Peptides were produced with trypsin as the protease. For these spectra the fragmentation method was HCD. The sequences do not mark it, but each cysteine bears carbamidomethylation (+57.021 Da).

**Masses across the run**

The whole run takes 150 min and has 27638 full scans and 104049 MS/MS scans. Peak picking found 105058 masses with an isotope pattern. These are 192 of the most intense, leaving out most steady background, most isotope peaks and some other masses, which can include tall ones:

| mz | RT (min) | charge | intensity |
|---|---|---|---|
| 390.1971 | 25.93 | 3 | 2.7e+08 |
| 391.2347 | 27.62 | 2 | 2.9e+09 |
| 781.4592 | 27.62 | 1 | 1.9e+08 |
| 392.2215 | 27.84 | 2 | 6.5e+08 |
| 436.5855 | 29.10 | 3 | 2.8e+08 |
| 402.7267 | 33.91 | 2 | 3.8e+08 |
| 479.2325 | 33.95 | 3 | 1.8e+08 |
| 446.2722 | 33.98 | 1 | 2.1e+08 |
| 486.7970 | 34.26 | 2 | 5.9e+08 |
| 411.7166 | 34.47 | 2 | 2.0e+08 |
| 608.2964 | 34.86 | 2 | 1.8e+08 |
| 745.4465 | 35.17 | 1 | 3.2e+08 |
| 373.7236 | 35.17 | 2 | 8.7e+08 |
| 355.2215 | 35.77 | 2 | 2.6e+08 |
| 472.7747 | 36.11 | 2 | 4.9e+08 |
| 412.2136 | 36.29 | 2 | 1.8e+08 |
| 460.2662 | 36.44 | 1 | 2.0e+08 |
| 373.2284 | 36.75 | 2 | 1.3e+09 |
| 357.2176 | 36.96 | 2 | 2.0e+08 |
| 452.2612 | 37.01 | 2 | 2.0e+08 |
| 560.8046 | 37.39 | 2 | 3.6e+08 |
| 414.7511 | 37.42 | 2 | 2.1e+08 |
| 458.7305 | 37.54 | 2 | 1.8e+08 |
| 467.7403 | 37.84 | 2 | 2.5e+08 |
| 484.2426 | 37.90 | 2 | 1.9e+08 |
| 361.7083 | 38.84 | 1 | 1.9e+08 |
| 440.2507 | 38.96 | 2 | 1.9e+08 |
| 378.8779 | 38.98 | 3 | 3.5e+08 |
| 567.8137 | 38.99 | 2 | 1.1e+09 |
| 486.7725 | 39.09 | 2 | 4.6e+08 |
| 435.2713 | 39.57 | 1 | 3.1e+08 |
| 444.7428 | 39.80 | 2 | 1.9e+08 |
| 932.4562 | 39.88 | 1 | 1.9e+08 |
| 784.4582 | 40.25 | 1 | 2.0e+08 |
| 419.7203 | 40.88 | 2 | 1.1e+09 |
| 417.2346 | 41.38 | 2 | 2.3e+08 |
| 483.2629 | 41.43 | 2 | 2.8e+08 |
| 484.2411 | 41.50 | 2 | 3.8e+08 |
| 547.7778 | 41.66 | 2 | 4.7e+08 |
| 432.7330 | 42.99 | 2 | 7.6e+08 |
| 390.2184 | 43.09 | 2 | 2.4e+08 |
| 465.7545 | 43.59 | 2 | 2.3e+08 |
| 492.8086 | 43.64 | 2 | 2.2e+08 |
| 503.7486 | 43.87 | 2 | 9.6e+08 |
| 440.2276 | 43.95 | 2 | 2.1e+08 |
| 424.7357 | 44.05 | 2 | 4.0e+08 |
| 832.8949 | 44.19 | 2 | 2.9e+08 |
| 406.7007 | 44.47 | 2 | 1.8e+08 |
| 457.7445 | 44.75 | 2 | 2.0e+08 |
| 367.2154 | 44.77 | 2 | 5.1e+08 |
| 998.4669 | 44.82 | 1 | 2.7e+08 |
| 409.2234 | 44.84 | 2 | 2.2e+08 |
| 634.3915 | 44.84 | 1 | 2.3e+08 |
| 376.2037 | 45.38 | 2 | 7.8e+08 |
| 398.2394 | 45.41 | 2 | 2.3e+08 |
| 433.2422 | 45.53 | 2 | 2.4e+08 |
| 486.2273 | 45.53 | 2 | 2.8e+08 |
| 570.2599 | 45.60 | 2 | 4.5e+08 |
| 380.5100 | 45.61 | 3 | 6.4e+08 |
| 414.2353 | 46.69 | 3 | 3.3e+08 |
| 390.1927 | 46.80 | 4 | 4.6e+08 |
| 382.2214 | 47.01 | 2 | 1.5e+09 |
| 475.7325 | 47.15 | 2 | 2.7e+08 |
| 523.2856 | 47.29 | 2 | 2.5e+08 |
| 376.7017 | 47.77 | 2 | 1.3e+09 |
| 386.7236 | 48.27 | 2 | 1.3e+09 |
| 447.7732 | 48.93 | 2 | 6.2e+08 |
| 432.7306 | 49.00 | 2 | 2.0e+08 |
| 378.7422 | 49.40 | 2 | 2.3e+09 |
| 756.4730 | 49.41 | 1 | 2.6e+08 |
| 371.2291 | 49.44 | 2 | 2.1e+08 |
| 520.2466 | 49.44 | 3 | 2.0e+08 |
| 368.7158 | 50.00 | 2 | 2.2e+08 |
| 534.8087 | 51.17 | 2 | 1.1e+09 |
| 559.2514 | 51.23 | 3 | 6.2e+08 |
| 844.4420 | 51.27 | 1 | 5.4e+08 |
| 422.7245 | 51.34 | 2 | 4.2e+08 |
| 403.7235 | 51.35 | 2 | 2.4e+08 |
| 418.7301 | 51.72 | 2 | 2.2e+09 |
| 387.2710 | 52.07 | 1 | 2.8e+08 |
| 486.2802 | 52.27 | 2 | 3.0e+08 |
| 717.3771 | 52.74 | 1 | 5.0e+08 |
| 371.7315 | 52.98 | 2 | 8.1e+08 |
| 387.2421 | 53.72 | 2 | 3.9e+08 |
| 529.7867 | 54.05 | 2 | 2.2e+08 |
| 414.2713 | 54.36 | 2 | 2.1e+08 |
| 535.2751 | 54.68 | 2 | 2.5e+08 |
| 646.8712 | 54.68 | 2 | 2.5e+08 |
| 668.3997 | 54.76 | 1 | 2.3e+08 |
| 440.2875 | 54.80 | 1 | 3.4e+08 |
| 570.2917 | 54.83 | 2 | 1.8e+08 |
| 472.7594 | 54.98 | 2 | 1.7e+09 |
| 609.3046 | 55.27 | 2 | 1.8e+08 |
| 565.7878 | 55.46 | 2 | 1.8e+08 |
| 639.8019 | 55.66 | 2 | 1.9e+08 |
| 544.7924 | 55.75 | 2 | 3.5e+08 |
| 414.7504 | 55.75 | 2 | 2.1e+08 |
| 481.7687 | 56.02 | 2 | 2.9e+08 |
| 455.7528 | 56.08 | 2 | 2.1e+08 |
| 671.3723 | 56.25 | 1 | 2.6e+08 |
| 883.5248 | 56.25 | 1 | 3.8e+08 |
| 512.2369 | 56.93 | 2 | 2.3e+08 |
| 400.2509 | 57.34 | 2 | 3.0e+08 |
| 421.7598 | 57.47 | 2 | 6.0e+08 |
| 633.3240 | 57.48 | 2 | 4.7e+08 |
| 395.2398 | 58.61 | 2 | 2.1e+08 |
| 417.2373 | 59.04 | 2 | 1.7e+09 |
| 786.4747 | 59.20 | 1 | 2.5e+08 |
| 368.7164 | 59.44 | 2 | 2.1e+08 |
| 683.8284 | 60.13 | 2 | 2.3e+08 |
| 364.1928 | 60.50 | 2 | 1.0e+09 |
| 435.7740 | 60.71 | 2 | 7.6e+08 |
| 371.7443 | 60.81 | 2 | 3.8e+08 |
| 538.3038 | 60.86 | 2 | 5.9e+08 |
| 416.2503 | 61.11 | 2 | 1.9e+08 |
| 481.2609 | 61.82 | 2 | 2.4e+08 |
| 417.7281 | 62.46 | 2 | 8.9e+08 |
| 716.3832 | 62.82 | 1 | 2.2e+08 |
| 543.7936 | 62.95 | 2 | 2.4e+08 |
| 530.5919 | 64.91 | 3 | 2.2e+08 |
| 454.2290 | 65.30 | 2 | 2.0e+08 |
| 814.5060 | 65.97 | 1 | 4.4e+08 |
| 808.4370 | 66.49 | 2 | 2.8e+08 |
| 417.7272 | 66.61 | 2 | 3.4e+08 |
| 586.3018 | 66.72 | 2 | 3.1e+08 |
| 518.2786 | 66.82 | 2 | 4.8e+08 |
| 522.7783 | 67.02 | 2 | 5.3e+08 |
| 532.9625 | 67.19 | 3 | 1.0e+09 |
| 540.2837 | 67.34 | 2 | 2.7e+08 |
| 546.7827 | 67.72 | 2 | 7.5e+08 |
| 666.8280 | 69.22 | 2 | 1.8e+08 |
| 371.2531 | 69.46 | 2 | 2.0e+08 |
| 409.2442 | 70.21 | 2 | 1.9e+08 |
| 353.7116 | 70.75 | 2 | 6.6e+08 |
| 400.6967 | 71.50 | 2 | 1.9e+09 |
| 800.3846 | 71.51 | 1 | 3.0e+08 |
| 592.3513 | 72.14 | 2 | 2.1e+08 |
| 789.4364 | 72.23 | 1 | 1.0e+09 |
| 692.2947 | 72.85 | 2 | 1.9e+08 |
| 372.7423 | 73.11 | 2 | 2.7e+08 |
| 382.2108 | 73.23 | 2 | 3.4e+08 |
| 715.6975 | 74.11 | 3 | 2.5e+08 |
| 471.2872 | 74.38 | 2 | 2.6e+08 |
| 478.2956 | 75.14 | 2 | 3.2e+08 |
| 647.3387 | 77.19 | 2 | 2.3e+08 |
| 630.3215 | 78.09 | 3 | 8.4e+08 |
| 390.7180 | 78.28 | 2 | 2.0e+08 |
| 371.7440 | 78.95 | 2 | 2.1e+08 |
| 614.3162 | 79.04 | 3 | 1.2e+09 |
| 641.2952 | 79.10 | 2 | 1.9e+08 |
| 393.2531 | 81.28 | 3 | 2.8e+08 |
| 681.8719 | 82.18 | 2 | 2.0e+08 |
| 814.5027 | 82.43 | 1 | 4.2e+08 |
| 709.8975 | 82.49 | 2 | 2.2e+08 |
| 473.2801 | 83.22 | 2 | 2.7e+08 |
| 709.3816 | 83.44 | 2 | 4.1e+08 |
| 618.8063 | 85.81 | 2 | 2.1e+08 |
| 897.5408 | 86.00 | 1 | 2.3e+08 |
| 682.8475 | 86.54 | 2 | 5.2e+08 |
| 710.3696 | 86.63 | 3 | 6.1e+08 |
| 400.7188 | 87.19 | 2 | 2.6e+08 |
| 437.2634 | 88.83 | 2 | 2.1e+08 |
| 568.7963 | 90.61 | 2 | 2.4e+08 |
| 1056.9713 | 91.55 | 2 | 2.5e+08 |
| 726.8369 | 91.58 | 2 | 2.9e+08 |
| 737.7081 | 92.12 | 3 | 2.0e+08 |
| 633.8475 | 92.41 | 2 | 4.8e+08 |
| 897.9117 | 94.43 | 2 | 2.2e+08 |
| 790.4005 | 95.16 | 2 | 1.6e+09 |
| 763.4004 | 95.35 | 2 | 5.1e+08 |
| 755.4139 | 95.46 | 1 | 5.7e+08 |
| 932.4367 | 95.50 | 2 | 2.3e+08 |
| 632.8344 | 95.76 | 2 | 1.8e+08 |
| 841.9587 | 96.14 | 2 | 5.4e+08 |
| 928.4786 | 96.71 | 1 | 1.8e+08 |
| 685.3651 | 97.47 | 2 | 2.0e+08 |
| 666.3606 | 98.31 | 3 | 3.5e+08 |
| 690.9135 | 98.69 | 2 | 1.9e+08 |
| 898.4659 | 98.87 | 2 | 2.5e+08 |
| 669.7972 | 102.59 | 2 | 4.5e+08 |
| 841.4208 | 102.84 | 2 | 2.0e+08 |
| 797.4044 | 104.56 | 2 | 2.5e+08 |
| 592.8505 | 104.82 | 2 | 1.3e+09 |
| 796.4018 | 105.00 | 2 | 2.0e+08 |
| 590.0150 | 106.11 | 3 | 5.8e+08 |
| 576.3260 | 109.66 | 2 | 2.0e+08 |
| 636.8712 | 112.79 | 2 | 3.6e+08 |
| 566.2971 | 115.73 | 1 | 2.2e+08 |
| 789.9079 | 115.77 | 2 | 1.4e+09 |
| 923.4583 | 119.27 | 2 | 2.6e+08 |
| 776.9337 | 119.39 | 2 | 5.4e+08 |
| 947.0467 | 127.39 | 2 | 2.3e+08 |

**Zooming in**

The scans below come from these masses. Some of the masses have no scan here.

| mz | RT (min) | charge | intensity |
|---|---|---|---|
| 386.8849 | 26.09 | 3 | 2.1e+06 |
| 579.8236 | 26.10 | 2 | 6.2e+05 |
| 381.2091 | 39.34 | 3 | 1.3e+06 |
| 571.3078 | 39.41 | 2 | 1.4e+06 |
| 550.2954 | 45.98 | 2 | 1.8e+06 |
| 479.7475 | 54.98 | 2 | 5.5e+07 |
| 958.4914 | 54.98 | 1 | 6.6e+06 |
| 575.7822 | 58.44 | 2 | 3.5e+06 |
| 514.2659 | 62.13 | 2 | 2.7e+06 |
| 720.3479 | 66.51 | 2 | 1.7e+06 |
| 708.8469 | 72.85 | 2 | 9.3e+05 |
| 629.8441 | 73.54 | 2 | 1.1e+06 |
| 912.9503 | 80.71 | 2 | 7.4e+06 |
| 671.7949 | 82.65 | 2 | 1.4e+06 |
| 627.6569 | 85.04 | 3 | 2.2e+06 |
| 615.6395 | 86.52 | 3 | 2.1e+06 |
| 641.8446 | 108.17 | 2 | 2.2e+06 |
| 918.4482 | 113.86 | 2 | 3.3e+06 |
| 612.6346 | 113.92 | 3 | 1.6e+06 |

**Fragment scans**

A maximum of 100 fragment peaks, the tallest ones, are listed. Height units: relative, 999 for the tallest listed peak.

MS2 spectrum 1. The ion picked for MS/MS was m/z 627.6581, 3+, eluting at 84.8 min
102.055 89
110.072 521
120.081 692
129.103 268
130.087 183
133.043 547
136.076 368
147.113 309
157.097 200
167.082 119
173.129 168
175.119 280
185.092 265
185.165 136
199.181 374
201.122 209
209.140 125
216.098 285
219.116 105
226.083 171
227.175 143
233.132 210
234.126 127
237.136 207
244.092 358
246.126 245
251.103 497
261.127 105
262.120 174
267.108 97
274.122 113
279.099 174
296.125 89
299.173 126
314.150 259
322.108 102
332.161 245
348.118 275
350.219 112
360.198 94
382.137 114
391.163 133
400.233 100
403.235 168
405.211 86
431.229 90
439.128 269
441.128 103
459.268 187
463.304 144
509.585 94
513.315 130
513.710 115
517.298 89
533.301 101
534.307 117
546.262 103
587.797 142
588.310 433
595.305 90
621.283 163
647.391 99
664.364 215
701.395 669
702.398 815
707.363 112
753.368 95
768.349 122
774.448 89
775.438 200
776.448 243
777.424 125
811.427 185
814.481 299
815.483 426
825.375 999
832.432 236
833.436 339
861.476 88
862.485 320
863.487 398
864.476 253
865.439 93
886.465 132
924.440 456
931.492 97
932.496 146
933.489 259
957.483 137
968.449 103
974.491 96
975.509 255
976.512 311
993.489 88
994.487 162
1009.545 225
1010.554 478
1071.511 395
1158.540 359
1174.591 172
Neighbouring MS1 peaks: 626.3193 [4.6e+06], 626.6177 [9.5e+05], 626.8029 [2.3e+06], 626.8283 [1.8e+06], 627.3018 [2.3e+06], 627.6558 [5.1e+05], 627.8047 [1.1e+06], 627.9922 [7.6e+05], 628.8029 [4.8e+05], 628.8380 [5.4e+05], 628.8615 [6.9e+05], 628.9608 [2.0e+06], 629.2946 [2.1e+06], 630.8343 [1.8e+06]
Best match: IIEHDVPEHFFGELAK
Posterior probability: 0.70
Explained peaks: Imm-F 120.081; Imm-H 110.072; a(2) 199.181; y(1) 147.113; y(1)-H2O 129.103; y(6) 664.364; y(2)-NH3 201.122; y(7) 811.427; y(1)-NH3 130.087; y(10) 1174.591; b(2) 227.175; y(10) 2+ 587.797; b(6) 707.363; Imm-E 102.055; y(5) 517.298

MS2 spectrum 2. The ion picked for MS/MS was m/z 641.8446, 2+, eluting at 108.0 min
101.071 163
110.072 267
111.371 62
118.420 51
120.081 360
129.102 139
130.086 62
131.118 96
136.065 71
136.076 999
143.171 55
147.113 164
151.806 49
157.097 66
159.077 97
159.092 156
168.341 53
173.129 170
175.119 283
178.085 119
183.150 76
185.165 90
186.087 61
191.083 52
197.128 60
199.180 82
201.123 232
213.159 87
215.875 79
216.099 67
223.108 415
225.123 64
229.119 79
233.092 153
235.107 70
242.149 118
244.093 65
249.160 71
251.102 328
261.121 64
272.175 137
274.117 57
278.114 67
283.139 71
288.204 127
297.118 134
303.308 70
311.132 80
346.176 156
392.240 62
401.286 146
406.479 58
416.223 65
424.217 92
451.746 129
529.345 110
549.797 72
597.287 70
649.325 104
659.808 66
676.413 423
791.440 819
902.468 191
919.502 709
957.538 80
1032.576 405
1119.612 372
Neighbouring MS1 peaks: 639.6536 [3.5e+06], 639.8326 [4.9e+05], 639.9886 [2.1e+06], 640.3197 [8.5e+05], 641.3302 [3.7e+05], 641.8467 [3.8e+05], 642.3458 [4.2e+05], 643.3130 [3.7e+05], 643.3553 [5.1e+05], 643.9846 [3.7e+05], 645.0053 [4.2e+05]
Best match: YSLQDFQILR
Posterior probability: 0.99
Explained peaks: Imm-Y 136.076; y(6) 791.440; y(7) 919.502; y(5) 676.413; a(2) 223.108; y(8) 1032.576; y(9) 1119.612; Imm-F 120.081; b(2) 251.102; y(1) 175.119; int SL 201.123; y(7)-NH3 902.468; int SL-CO 173.129; Imm-Q 101.071; b(3)-H2O 346.176; b(2)-H2O 233.092; y(3) 401.286; y(2) 288.204; int LQ 242.149; y(4) 529.345; int QD-CO 216.099; int QD 244.093

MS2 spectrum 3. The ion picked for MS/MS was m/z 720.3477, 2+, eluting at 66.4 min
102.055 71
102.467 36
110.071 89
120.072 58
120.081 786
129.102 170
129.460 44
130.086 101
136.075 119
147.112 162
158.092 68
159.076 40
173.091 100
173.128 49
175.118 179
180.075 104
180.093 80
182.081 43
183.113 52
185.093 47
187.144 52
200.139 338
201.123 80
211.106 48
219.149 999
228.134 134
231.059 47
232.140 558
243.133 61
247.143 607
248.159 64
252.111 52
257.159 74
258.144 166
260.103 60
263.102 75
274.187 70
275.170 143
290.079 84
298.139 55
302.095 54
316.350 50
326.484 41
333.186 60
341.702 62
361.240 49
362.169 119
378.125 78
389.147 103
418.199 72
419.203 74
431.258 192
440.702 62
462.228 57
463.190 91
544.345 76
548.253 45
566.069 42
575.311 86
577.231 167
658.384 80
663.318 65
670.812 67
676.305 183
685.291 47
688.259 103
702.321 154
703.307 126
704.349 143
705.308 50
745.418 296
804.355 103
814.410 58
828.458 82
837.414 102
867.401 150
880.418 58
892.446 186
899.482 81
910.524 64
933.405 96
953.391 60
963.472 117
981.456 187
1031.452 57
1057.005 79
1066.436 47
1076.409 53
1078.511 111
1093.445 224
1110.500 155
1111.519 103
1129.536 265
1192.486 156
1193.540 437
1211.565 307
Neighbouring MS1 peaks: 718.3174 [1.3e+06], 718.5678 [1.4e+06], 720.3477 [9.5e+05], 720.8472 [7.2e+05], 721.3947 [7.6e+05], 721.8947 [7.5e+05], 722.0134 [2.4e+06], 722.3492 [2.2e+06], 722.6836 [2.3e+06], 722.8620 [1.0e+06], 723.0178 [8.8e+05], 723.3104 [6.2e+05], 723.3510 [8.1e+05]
Best match: VFDDAM[Oxidation]SNLGVQK
Posterior probability: 0.99
Explained peaks: a(2) 219.149; Imm-F 120.081; b(2) 247.143; y(11) 1193.540; y(7) 745.418; y(11)-CH4SO 1129.536; y(4) 431.258; y(8) 892.446; y(1)-H2O 129.102; y(2)-NH3 258.144; y(1) 147.112; y(2) 275.170; b(3) 362.169; y(10) 1078.511; y(1)-NH3 130.086; y(8)-CH4SO 828.458; y(6) 658.384; int FDD 378.125; y(5) 544.345; y(2)-H2O 257.159; y(12) 2+ 670.812; int DDA 302.095; b(10) 1066.436

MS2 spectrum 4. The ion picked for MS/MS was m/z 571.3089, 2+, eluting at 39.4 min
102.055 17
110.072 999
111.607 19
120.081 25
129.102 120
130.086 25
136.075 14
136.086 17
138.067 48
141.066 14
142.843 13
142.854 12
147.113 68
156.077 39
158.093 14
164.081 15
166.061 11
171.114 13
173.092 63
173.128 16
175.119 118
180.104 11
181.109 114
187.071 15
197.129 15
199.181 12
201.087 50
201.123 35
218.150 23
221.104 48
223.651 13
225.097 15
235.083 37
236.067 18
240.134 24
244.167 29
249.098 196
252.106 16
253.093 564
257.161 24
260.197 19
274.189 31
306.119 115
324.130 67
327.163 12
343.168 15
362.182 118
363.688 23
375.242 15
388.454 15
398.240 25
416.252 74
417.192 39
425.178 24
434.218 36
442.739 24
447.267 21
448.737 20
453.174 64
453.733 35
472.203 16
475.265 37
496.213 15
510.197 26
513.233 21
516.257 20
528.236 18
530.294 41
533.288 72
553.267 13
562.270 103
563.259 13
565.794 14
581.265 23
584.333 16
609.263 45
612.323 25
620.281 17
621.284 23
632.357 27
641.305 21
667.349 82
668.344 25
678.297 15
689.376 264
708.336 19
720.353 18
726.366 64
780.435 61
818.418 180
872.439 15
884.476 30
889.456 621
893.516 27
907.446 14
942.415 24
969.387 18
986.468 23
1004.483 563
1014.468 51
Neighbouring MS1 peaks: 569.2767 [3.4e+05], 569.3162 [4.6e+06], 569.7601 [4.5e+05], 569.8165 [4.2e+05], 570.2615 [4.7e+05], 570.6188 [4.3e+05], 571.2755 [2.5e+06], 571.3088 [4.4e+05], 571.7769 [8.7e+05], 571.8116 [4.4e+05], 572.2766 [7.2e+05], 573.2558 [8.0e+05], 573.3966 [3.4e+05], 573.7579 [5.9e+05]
Best match: [Gln->pyro-Glu]-QHILHNPTAK
Posterior probability: 0.99
Explained peaks: Imm-H 110.072; b(2) 249.098; y(1)-H2O 129.102; b(3) 362.182; y(6) 667.349; y(4) 416.252; y(1) 147.113; b(6) 726.366; y(7) 780.435; a(2) 221.104; y(5) 530.294; b(4) 475.265; b(8)-H2O 2+ 453.733; y(2)-NH3 201.123; y(8) 893.516; y(1)-NH3 130.086; b(5) 612.323; y(4)-H2O 398.240; y(2) 218.150; b(6) 2+ 363.688; y(8) 2+ 447.267; a(5) 584.333; b(8)-NH3 907.446

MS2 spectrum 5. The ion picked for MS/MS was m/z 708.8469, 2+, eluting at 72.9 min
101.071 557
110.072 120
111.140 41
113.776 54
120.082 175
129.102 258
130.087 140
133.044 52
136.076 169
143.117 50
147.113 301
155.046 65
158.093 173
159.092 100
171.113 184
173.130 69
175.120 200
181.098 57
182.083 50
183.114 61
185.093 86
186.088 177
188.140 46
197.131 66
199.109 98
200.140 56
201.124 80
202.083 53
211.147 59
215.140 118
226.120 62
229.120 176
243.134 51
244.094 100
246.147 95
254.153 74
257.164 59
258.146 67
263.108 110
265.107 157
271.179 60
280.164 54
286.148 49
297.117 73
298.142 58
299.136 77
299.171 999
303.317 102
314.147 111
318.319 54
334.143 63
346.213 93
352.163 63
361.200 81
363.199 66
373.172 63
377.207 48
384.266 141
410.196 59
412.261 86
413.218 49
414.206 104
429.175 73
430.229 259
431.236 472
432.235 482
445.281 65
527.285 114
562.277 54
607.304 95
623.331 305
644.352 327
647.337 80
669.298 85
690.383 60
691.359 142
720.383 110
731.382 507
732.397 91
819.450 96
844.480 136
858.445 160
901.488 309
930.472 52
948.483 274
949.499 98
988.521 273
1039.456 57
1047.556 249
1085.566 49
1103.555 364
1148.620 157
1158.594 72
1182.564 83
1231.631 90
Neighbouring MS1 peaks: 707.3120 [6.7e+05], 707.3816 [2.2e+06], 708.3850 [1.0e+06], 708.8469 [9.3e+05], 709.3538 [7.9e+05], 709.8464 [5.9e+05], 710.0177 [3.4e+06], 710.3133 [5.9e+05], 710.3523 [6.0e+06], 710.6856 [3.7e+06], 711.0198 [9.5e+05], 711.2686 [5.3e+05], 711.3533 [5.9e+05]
Best match: NAQDSGISPSVWR
Posterior probability: 0.99
Explained peaks: Imm-Q 101.071; y(6) 731.382; y(10) 1103.555; y(5) 644.352; y(8) 901.488; y(9) 988.521; y(1) 175.120; b(2) 186.088; a(2) 158.093; y(7) 844.480; b(3) 314.147; Imm-W 159.092; y(11)-H2O 2+ 607.304; y(11) 1231.631; b(7)-NH3 669.298; y(2) 361.200; b(3)-NH3 297.117; b(4) 429.175; int SGI 258.146; int DSGI 373.172; b(11)-NH3 1039.456; a(3) 286.148

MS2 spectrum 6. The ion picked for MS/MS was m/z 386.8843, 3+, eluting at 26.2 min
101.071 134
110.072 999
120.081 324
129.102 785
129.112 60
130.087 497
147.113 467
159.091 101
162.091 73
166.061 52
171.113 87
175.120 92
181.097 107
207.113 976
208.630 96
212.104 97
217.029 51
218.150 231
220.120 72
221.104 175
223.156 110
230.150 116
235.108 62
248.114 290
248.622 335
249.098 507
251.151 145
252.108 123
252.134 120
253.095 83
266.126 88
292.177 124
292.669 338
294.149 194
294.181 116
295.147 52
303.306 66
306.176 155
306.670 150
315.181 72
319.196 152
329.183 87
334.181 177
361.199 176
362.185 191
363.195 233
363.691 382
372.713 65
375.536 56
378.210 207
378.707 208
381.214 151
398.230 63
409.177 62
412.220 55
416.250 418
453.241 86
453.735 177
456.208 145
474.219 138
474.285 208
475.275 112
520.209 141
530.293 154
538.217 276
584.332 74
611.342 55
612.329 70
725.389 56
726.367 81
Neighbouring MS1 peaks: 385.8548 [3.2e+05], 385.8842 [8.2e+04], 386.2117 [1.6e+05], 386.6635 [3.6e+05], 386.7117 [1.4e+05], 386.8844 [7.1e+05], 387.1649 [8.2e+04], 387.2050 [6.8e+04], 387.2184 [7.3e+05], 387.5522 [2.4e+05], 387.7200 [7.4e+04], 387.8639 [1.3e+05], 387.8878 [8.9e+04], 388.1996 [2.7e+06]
Compared with scan 4, this peptide measures about 17.03 Da heavier. The peaks in common include scan 4's y(1), y(2), y(4) and y(5). Shifted by that mass: that scan's b(2) to 266.126.
Best match: QHILHNPTAK
Posterior probability: 0.99
Explained peaks: Imm-H 110.072; y(1)-H2O 129.102; b(2)-NH3 249.098; y(1)-NH3 130.087; y(1) 147.113; y(4) 416.250; b(6)-NH3 2+ 363.691; b(2)-H2O 248.114; b(6)-H2O 2+ 363.195; y(2) 218.150; b(4)-H2O 474.285; b(3)-NH3 362.185; y(6) 2+ 334.181; b(3)-H2O 361.199; b(5)-H2O 2+ 306.176; y(5) 530.293; y(3) 319.196; precursor-NH3 3+ 381.214; b(5)-NH3 2+ 306.670; int HI 251.151; a(1) 101.071; int HN 252.108; b(4)-NH3 475.275; int HI-CO 223.156; int NP 212.104; y(4) 2+ 208.630; b(2) 266.126; b(6)-NH3 726.367; b(5) 2+ 315.181; b(5)-NH3 612.329; b(6)-H2O 725.389; b(5)-H2O 611.342; b(7)-NH3 2+ 412.220

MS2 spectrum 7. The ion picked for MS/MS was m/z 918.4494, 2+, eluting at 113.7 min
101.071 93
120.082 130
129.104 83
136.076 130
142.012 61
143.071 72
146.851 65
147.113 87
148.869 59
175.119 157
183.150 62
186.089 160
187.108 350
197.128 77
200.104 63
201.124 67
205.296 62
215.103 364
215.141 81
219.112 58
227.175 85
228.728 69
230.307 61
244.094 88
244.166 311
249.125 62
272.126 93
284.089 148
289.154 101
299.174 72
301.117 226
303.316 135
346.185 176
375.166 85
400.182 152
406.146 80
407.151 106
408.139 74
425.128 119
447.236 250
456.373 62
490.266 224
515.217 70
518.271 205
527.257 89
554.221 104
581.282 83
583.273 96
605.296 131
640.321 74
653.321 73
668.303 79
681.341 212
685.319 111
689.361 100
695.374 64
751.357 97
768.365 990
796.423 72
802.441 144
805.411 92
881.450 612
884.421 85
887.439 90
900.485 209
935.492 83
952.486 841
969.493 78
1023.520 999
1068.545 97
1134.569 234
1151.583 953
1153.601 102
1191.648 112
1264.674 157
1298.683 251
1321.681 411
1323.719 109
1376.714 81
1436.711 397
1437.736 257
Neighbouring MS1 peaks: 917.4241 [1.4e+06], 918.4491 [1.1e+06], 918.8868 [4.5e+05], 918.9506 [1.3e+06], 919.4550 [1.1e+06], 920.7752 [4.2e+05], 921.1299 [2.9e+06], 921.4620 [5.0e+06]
Best match: DVGQDGLQAAISYATGNR
Posterior probability: 0.99
Explained peaks: y(10) 1023.520; y(7) 768.365; y(11) 1151.583; y(9) 952.486; y(8) 881.450; y(13) 1321.681; y(14) 1436.711; b(2) 215.103; a(2) 187.108; y(4) 447.236; y(11)-NH3 1134.569; int GQD 301.117; y(6) 681.341; y(5) 518.271; y(3) 346.185; int GQ 186.089; y(1) 175.119; y(12) 1264.674; b(4) 400.182; Imm-Y 136.076; b(7) 685.319; b(6)-H2O 554.221; b(11) 1068.545; Imm-Q 101.071; b(3) 272.126; int QD 244.094; b(9) 884.421; int GLQ 299.174; b(5) 515.217; int IS 201.124; int QA 200.104

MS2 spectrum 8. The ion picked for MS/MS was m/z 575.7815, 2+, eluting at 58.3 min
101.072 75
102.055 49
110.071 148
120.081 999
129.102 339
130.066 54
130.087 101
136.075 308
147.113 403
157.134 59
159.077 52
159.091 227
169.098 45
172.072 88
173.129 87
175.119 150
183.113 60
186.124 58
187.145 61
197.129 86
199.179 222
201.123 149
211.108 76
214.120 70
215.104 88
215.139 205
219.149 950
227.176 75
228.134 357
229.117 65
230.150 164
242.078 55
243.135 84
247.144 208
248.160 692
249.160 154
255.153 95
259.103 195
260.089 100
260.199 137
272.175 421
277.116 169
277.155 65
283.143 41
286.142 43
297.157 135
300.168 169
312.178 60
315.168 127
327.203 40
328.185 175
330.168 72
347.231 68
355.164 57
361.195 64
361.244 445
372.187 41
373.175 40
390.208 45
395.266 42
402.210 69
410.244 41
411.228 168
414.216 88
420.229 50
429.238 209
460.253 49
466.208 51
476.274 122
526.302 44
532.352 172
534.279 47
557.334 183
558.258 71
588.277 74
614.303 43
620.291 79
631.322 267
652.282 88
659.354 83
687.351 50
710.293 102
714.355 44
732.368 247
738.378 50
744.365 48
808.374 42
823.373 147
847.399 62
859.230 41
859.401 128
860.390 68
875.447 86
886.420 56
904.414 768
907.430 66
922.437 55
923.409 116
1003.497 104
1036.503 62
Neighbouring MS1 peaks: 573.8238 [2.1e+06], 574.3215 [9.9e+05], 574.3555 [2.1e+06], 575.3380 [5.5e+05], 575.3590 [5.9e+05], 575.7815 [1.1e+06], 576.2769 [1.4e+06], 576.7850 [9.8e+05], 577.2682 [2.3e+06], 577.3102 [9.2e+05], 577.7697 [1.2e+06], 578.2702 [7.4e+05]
Best match: FVGDTPNCLK
Posterior probability: 0.99
Explained peaks: Imm-F 120.081; a(2) 219.149; y(8) 904.414; y(1) 147.113; y(1)-H2O 129.102; y(5) 631.322; y(6) 732.368; b(2) 247.144; y(2) 260.199; y(9) 1003.497; y(1)-NH3 130.087; y(7) 847.399; y(8)-H2O 886.420; y(3) 420.229; y(4) 534.279; y(6)-H2O 714.355; y(5)-NH3 614.303

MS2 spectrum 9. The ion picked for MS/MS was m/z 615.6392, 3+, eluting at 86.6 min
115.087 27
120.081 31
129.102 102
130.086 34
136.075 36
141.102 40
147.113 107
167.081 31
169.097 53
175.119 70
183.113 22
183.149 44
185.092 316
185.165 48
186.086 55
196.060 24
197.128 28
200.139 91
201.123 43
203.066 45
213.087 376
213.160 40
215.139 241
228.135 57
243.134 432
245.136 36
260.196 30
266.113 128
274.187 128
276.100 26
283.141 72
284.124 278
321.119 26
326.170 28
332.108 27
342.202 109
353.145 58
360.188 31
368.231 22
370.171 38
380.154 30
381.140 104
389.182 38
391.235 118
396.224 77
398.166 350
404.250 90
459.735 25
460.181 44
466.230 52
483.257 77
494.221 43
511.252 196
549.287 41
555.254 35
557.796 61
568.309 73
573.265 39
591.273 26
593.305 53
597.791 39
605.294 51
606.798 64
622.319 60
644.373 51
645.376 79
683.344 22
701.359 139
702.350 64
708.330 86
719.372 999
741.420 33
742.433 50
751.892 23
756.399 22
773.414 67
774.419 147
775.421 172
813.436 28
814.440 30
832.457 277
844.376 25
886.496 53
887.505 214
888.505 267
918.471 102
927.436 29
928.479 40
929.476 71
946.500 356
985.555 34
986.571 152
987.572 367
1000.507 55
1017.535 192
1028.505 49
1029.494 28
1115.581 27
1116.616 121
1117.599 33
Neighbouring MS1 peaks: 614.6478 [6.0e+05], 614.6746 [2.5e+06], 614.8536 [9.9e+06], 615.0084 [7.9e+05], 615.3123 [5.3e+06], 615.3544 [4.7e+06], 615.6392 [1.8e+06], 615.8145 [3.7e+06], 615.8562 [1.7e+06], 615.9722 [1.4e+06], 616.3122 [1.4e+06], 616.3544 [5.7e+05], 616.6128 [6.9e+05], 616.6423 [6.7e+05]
Best match: SDELKEPQPLDFGDVR
Posterior probability: 0.90
Explained peaks: y(2) 274.187; y(8) 918.471; y(6) 708.330; y(1) 175.119; y(5) 593.305; y(9)-H2O 1028.505; b(2) 203.066; Imm-F 120.081; b(8) 927.436; y(9)-NH3 1029.494; b(3) 332.108; y(8) 2+ 459.735

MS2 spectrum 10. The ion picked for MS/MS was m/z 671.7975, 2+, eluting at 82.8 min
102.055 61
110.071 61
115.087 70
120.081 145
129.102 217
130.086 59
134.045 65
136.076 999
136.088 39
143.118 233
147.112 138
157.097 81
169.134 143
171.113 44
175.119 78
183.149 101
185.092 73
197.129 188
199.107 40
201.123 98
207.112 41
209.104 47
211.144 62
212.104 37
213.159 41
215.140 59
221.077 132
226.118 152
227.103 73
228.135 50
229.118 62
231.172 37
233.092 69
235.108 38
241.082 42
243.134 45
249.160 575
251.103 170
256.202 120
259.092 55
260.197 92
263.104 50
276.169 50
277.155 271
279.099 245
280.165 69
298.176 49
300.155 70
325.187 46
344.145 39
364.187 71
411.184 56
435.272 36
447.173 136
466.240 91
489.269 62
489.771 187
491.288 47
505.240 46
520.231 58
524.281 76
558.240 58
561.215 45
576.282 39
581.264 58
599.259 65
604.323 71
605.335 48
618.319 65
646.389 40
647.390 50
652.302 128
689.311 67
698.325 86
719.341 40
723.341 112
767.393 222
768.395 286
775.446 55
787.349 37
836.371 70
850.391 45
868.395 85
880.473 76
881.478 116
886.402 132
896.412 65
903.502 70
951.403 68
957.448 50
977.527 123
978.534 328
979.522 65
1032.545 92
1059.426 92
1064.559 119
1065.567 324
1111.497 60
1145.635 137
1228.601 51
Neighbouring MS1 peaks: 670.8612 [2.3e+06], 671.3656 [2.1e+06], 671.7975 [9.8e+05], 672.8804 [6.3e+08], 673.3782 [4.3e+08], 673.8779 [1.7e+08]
Best match: YDLDFKNPESD
Posterior probability: 0.95
Explained peaks: Imm-Y 136.076; b(2) 279.099; a(2) 251.103; Imm-F 120.081; y(4) 447.173; y(2) 221.077; a(3) 364.187; y(7) 836.371; y(8) 951.403; y(6) 689.311; y(1) 134.045; b(7) 896.412; Imm-E 102.055; int DFKN 505.240; y(5) 561.215; int DLD 344.145

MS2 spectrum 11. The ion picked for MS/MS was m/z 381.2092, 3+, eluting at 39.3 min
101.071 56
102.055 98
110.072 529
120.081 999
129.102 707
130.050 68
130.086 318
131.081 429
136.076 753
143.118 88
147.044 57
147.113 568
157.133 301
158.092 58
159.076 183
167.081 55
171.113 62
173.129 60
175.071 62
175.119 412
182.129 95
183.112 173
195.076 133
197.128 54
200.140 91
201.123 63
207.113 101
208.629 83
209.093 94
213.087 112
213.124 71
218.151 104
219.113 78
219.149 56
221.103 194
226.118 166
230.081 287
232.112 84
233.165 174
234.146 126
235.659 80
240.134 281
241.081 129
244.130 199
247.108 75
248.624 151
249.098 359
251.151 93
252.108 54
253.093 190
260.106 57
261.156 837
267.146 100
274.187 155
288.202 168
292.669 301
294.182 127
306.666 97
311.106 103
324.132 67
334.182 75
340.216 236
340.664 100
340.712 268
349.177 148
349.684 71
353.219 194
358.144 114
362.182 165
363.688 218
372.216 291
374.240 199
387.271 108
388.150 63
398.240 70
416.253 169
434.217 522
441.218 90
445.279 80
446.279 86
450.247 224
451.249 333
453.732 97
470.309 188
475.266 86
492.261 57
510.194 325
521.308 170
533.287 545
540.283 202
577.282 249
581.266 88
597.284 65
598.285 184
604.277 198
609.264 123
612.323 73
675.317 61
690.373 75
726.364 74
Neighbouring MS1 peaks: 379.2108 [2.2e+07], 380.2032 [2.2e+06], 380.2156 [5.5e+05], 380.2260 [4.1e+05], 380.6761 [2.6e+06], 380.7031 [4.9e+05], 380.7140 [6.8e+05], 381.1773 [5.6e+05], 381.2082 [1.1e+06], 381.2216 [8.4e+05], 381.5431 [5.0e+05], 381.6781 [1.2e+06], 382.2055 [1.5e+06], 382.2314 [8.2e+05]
The same neutral mass as scan 4, in a different charge state and at about the same time. The peaks in common include scan 4's b(3), b(4), b(5), b(6), b(6) 2+, y(1), y(2) and y(4).
Best match: [Gln->pyro-Glu]-QHILHNPTAK
Posterior probability: 0.99
Explained peaks: y(1)-H2O 129.102; y(1) 147.113; Imm-H 110.072; b(2) 249.098; y(1)-NH3 130.086; b(6) 2+ 363.688; a(2) 221.103; y(4) 416.253; b(3) 362.182; y(2) 218.151; b(5) 2+ 306.666; b(8)-H2O 2+ 453.732; y(2)-H2O 200.140; b(4) 475.266; y(4) 2+ 208.629; y(6) 2+ 334.182; b(6) 726.364; b(5) 612.323; y(4)-H2O 398.240; y(2)-NH3 201.123; Imm-Q 101.071

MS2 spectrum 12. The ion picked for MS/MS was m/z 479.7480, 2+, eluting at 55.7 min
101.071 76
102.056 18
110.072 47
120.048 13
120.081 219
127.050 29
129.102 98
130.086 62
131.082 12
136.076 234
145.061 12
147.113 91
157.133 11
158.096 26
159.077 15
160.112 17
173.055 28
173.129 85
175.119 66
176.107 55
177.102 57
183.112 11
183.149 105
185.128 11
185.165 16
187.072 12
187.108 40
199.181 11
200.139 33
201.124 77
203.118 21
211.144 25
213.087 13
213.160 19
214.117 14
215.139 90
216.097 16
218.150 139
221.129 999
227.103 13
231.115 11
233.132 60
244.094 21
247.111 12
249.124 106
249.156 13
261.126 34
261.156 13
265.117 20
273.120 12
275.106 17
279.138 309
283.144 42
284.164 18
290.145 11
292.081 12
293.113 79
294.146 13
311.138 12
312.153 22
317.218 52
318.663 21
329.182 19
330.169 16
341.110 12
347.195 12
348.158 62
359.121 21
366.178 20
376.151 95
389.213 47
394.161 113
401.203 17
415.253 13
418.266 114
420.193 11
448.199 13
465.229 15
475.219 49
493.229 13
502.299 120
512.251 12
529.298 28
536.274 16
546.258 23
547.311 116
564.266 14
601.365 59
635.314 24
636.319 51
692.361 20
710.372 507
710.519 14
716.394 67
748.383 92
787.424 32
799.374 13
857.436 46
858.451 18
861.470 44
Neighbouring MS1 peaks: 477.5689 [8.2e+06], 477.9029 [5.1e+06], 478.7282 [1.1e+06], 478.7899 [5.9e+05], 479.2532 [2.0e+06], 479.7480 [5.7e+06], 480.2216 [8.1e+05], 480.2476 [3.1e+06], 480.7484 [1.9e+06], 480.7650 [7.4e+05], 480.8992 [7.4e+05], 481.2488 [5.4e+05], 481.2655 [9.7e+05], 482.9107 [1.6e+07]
Best match: TFYETVAK
Posterior probability: 0.99
Explained peaks: a(2) 221.129; y(6) 710.372; Imm-Y 136.076; Imm-F 120.081; y(2) 218.150; y(5) 547.311; y(4) 418.266; int YET 394.161; b(2) 249.124; y(1)-H2O 129.102; int YET-H2O 376.151; y(1) 147.113; int YE 293.113; y(2)-NH3 201.124; y(1)-NH3 130.086; y(3) 317.218; y(7) 857.436; int FY-CO 283.144; y(2)-H2O 200.139; y(5)-H2O 529.298; int ETV-H2O 312.153; y(6)-H2O 692.361; int YE-CO 265.117; Imm-E 102.056; int ETVA 401.203; int ETV 330.169; int YETV 493.229; int FY 311.138; b(2)-H2O 231.115

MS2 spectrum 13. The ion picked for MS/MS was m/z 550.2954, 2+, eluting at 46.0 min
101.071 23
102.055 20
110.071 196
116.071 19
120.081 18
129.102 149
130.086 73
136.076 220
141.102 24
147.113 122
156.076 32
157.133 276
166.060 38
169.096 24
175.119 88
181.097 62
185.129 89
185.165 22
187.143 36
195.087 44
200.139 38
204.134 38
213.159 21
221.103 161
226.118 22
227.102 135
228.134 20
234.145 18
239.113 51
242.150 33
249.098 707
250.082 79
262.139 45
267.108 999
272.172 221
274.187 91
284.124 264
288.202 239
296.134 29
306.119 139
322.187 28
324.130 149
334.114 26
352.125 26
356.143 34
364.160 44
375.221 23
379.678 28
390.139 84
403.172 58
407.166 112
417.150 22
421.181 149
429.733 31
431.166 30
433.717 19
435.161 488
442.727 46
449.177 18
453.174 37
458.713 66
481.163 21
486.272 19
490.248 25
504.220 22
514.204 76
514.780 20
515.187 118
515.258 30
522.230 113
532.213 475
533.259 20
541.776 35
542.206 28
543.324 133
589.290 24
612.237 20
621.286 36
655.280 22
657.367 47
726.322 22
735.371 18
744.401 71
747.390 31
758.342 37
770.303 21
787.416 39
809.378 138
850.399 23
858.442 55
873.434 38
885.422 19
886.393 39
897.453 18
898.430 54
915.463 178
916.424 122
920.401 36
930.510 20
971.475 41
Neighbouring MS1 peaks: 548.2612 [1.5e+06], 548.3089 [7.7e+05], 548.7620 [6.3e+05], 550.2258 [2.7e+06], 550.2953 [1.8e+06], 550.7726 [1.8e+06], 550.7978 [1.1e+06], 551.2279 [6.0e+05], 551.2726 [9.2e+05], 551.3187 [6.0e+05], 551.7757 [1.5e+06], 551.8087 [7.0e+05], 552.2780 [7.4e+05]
Best match: ALGNSNPSALR
Posterior probability: 0.98
Explained peaks: a(2) 157.133; y(2) 288.202; y(9) 915.463; y(5) 543.324; b(2) 185.129; y(1) 175.119; y(7) 744.401; y(8) 858.442; y(9)-NH3 898.430; y(6) 657.367; b(3) 242.150; y(10) 2+ 514.780; y(9)-H2O 897.453

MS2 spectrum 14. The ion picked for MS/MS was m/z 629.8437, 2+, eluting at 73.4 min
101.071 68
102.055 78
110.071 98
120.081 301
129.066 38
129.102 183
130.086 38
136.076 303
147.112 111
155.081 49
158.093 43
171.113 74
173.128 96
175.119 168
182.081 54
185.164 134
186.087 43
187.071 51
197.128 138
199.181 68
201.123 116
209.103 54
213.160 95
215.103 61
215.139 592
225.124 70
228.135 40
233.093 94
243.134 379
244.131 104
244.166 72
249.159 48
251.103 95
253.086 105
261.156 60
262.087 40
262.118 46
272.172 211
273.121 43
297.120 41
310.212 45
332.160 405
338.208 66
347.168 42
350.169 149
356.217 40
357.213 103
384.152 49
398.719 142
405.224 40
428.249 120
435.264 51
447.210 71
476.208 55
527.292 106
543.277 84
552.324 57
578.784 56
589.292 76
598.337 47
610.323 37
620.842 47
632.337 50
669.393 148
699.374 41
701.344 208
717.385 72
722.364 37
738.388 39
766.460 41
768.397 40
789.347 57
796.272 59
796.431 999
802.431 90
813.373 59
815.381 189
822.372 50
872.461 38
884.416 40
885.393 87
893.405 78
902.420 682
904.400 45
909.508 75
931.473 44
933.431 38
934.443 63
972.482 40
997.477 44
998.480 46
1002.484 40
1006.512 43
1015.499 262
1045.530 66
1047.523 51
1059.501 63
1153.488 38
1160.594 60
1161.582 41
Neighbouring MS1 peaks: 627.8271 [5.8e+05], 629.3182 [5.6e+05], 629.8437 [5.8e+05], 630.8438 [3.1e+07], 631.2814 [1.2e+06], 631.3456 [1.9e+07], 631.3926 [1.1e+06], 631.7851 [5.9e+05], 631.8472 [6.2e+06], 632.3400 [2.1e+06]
Best match: YSVIPTAPPSAR
Posterior probability: 0.99
Explained peaks: y(8) 796.431; b(3)-H2O 332.160; Imm-Y 136.076; y(1) 175.119; b(3) 350.169; y(8) 2+ 398.719; y(5) 527.292; b(2) 251.103; b(2)-H2O 233.093; y(9) 909.508; precursor-H2O 2+ 620.842; y(6) 598.337; int VIP 310.212; y(1)-NH3 158.093; y(7) 699.374

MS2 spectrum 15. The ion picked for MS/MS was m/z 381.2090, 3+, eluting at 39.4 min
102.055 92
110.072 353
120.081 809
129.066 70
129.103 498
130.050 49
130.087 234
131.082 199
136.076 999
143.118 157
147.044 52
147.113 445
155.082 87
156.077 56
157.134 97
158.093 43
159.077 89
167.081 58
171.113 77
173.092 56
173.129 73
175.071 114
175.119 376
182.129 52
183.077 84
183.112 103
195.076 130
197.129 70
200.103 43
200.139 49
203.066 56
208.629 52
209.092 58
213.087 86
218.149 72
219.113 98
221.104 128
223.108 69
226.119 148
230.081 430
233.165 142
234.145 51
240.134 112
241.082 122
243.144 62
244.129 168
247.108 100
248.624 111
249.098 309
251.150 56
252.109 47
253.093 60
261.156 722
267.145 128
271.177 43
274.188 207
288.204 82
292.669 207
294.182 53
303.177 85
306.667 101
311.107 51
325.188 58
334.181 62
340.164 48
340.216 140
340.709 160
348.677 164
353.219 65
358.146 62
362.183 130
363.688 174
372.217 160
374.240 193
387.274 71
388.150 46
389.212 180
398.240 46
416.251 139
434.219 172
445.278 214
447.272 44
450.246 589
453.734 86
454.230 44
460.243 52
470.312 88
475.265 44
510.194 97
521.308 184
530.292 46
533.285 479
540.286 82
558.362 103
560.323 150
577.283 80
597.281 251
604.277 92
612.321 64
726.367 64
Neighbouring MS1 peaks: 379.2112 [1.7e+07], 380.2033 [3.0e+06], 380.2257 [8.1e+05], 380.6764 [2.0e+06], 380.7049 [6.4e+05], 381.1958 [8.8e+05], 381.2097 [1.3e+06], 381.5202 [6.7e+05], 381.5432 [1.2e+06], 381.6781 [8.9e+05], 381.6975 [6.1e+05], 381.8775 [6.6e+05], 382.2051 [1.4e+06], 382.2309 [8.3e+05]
The same precursor as scan 11 and at about the same time. Recurring here: that scan's b(5) 2+, b(6), b(6) 2+, y(1), y(2), y(4), y(4) 2+ and y(6) 2+.
Best match: [Gln->pyro-Glu]-QHILHNPTAK
Posterior probability: 0.99
Explained peaks: y(1)-H2O 129.103; y(1) 147.113; Imm-H 110.072; b(2) 249.098; y(1)-NH3 130.087; b(6) 2+ 363.688; y(4) 416.251; b(3) 362.183; a(2) 221.104; b(5) 2+ 306.667; b(8)-H2O 2+ 453.734; y(2) 218.149; b(5) 612.321; b(6) 726.367; y(6) 2+ 334.181; y(4) 2+ 208.629; y(2)-H2O 200.139; y(5) 530.292; y(4)-H2O 398.240; b(8)-NH3 2+ 454.230; b(4) 475.265; a(4) 447.272

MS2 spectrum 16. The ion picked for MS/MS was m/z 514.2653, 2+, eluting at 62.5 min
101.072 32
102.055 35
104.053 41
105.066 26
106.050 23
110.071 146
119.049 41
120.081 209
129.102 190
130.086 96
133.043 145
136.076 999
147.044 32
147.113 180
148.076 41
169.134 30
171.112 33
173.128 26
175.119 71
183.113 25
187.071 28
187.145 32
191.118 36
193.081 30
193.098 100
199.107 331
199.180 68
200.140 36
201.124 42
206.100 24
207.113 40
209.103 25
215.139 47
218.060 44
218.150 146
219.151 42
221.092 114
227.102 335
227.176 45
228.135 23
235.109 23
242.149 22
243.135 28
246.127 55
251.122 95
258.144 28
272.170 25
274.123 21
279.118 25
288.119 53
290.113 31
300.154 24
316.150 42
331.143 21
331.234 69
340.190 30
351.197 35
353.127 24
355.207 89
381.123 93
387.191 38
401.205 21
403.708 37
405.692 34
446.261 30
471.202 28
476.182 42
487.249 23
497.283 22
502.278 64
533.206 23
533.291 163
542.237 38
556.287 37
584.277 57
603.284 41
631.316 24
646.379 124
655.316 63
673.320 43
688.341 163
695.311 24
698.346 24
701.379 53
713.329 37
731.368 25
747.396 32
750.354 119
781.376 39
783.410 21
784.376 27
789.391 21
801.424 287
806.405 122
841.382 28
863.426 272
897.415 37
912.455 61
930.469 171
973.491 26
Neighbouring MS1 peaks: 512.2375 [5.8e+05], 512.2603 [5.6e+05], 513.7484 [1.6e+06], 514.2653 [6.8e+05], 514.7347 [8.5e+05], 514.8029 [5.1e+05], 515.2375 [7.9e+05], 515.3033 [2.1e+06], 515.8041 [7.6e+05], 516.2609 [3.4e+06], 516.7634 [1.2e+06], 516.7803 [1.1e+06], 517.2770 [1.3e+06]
Best match: PELGEFHAK
Posterior probability: 0.99
Explained peaks: b(2) 227.102; a(2) 199.107; y(7) 801.424; Imm-F 120.081; y(1)-H2O 129.102; y(1) 147.113; y(8) 930.469; y(6) 688.341; y(2) 218.150; Imm-H 110.071; y(1)-NH3 130.086; y(3) 355.207; y(4) 502.278; y(8)-H2O 912.455; b(6) 673.320; y(2)-NH3 201.124; y(2) 13C 219.151; y(2)-H2O 200.140; Imm-E 102.055; b(7) 2+ 405.692; b(3) 340.190; y(5) 631.316; int ELG 300.154; y(7)-H2O 783.410

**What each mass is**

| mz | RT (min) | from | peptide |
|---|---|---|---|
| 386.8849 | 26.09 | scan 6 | QHILHNPTAK |
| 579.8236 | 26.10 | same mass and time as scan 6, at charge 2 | QHILHNPTAK |
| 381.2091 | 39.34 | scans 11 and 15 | [Gln->pyro-Glu]-QHILHNPTAK |
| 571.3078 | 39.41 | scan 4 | [Gln->pyro-Glu]-QHILHNPTAK |
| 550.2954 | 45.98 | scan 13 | ALGNSNPSALR |
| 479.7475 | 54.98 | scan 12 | TFYETVAK |
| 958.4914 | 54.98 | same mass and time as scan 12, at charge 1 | TFYETVAK |
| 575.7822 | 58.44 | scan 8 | FVGDTPNCLK |
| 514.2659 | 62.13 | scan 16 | PELGEFHAK |
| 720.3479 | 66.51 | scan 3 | VFDDAM[Oxidation]SNLGVQK |
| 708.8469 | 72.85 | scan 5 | NAQDSGISPSVWR |
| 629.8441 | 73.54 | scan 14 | YSVIPTAPPSAR |
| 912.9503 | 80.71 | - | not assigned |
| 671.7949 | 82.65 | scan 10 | YDLDFKNPESD |
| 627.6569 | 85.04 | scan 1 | IIEHDVPEHFFGELAK (uncertain) |
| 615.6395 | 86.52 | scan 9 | SDELKEPQPLDFGDVR |
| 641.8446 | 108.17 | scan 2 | YSLQDFQILR |
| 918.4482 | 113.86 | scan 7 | DVGQDGLQAAISYATGNR |
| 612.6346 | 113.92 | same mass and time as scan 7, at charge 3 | DVGQDGLQAAISYATGNR |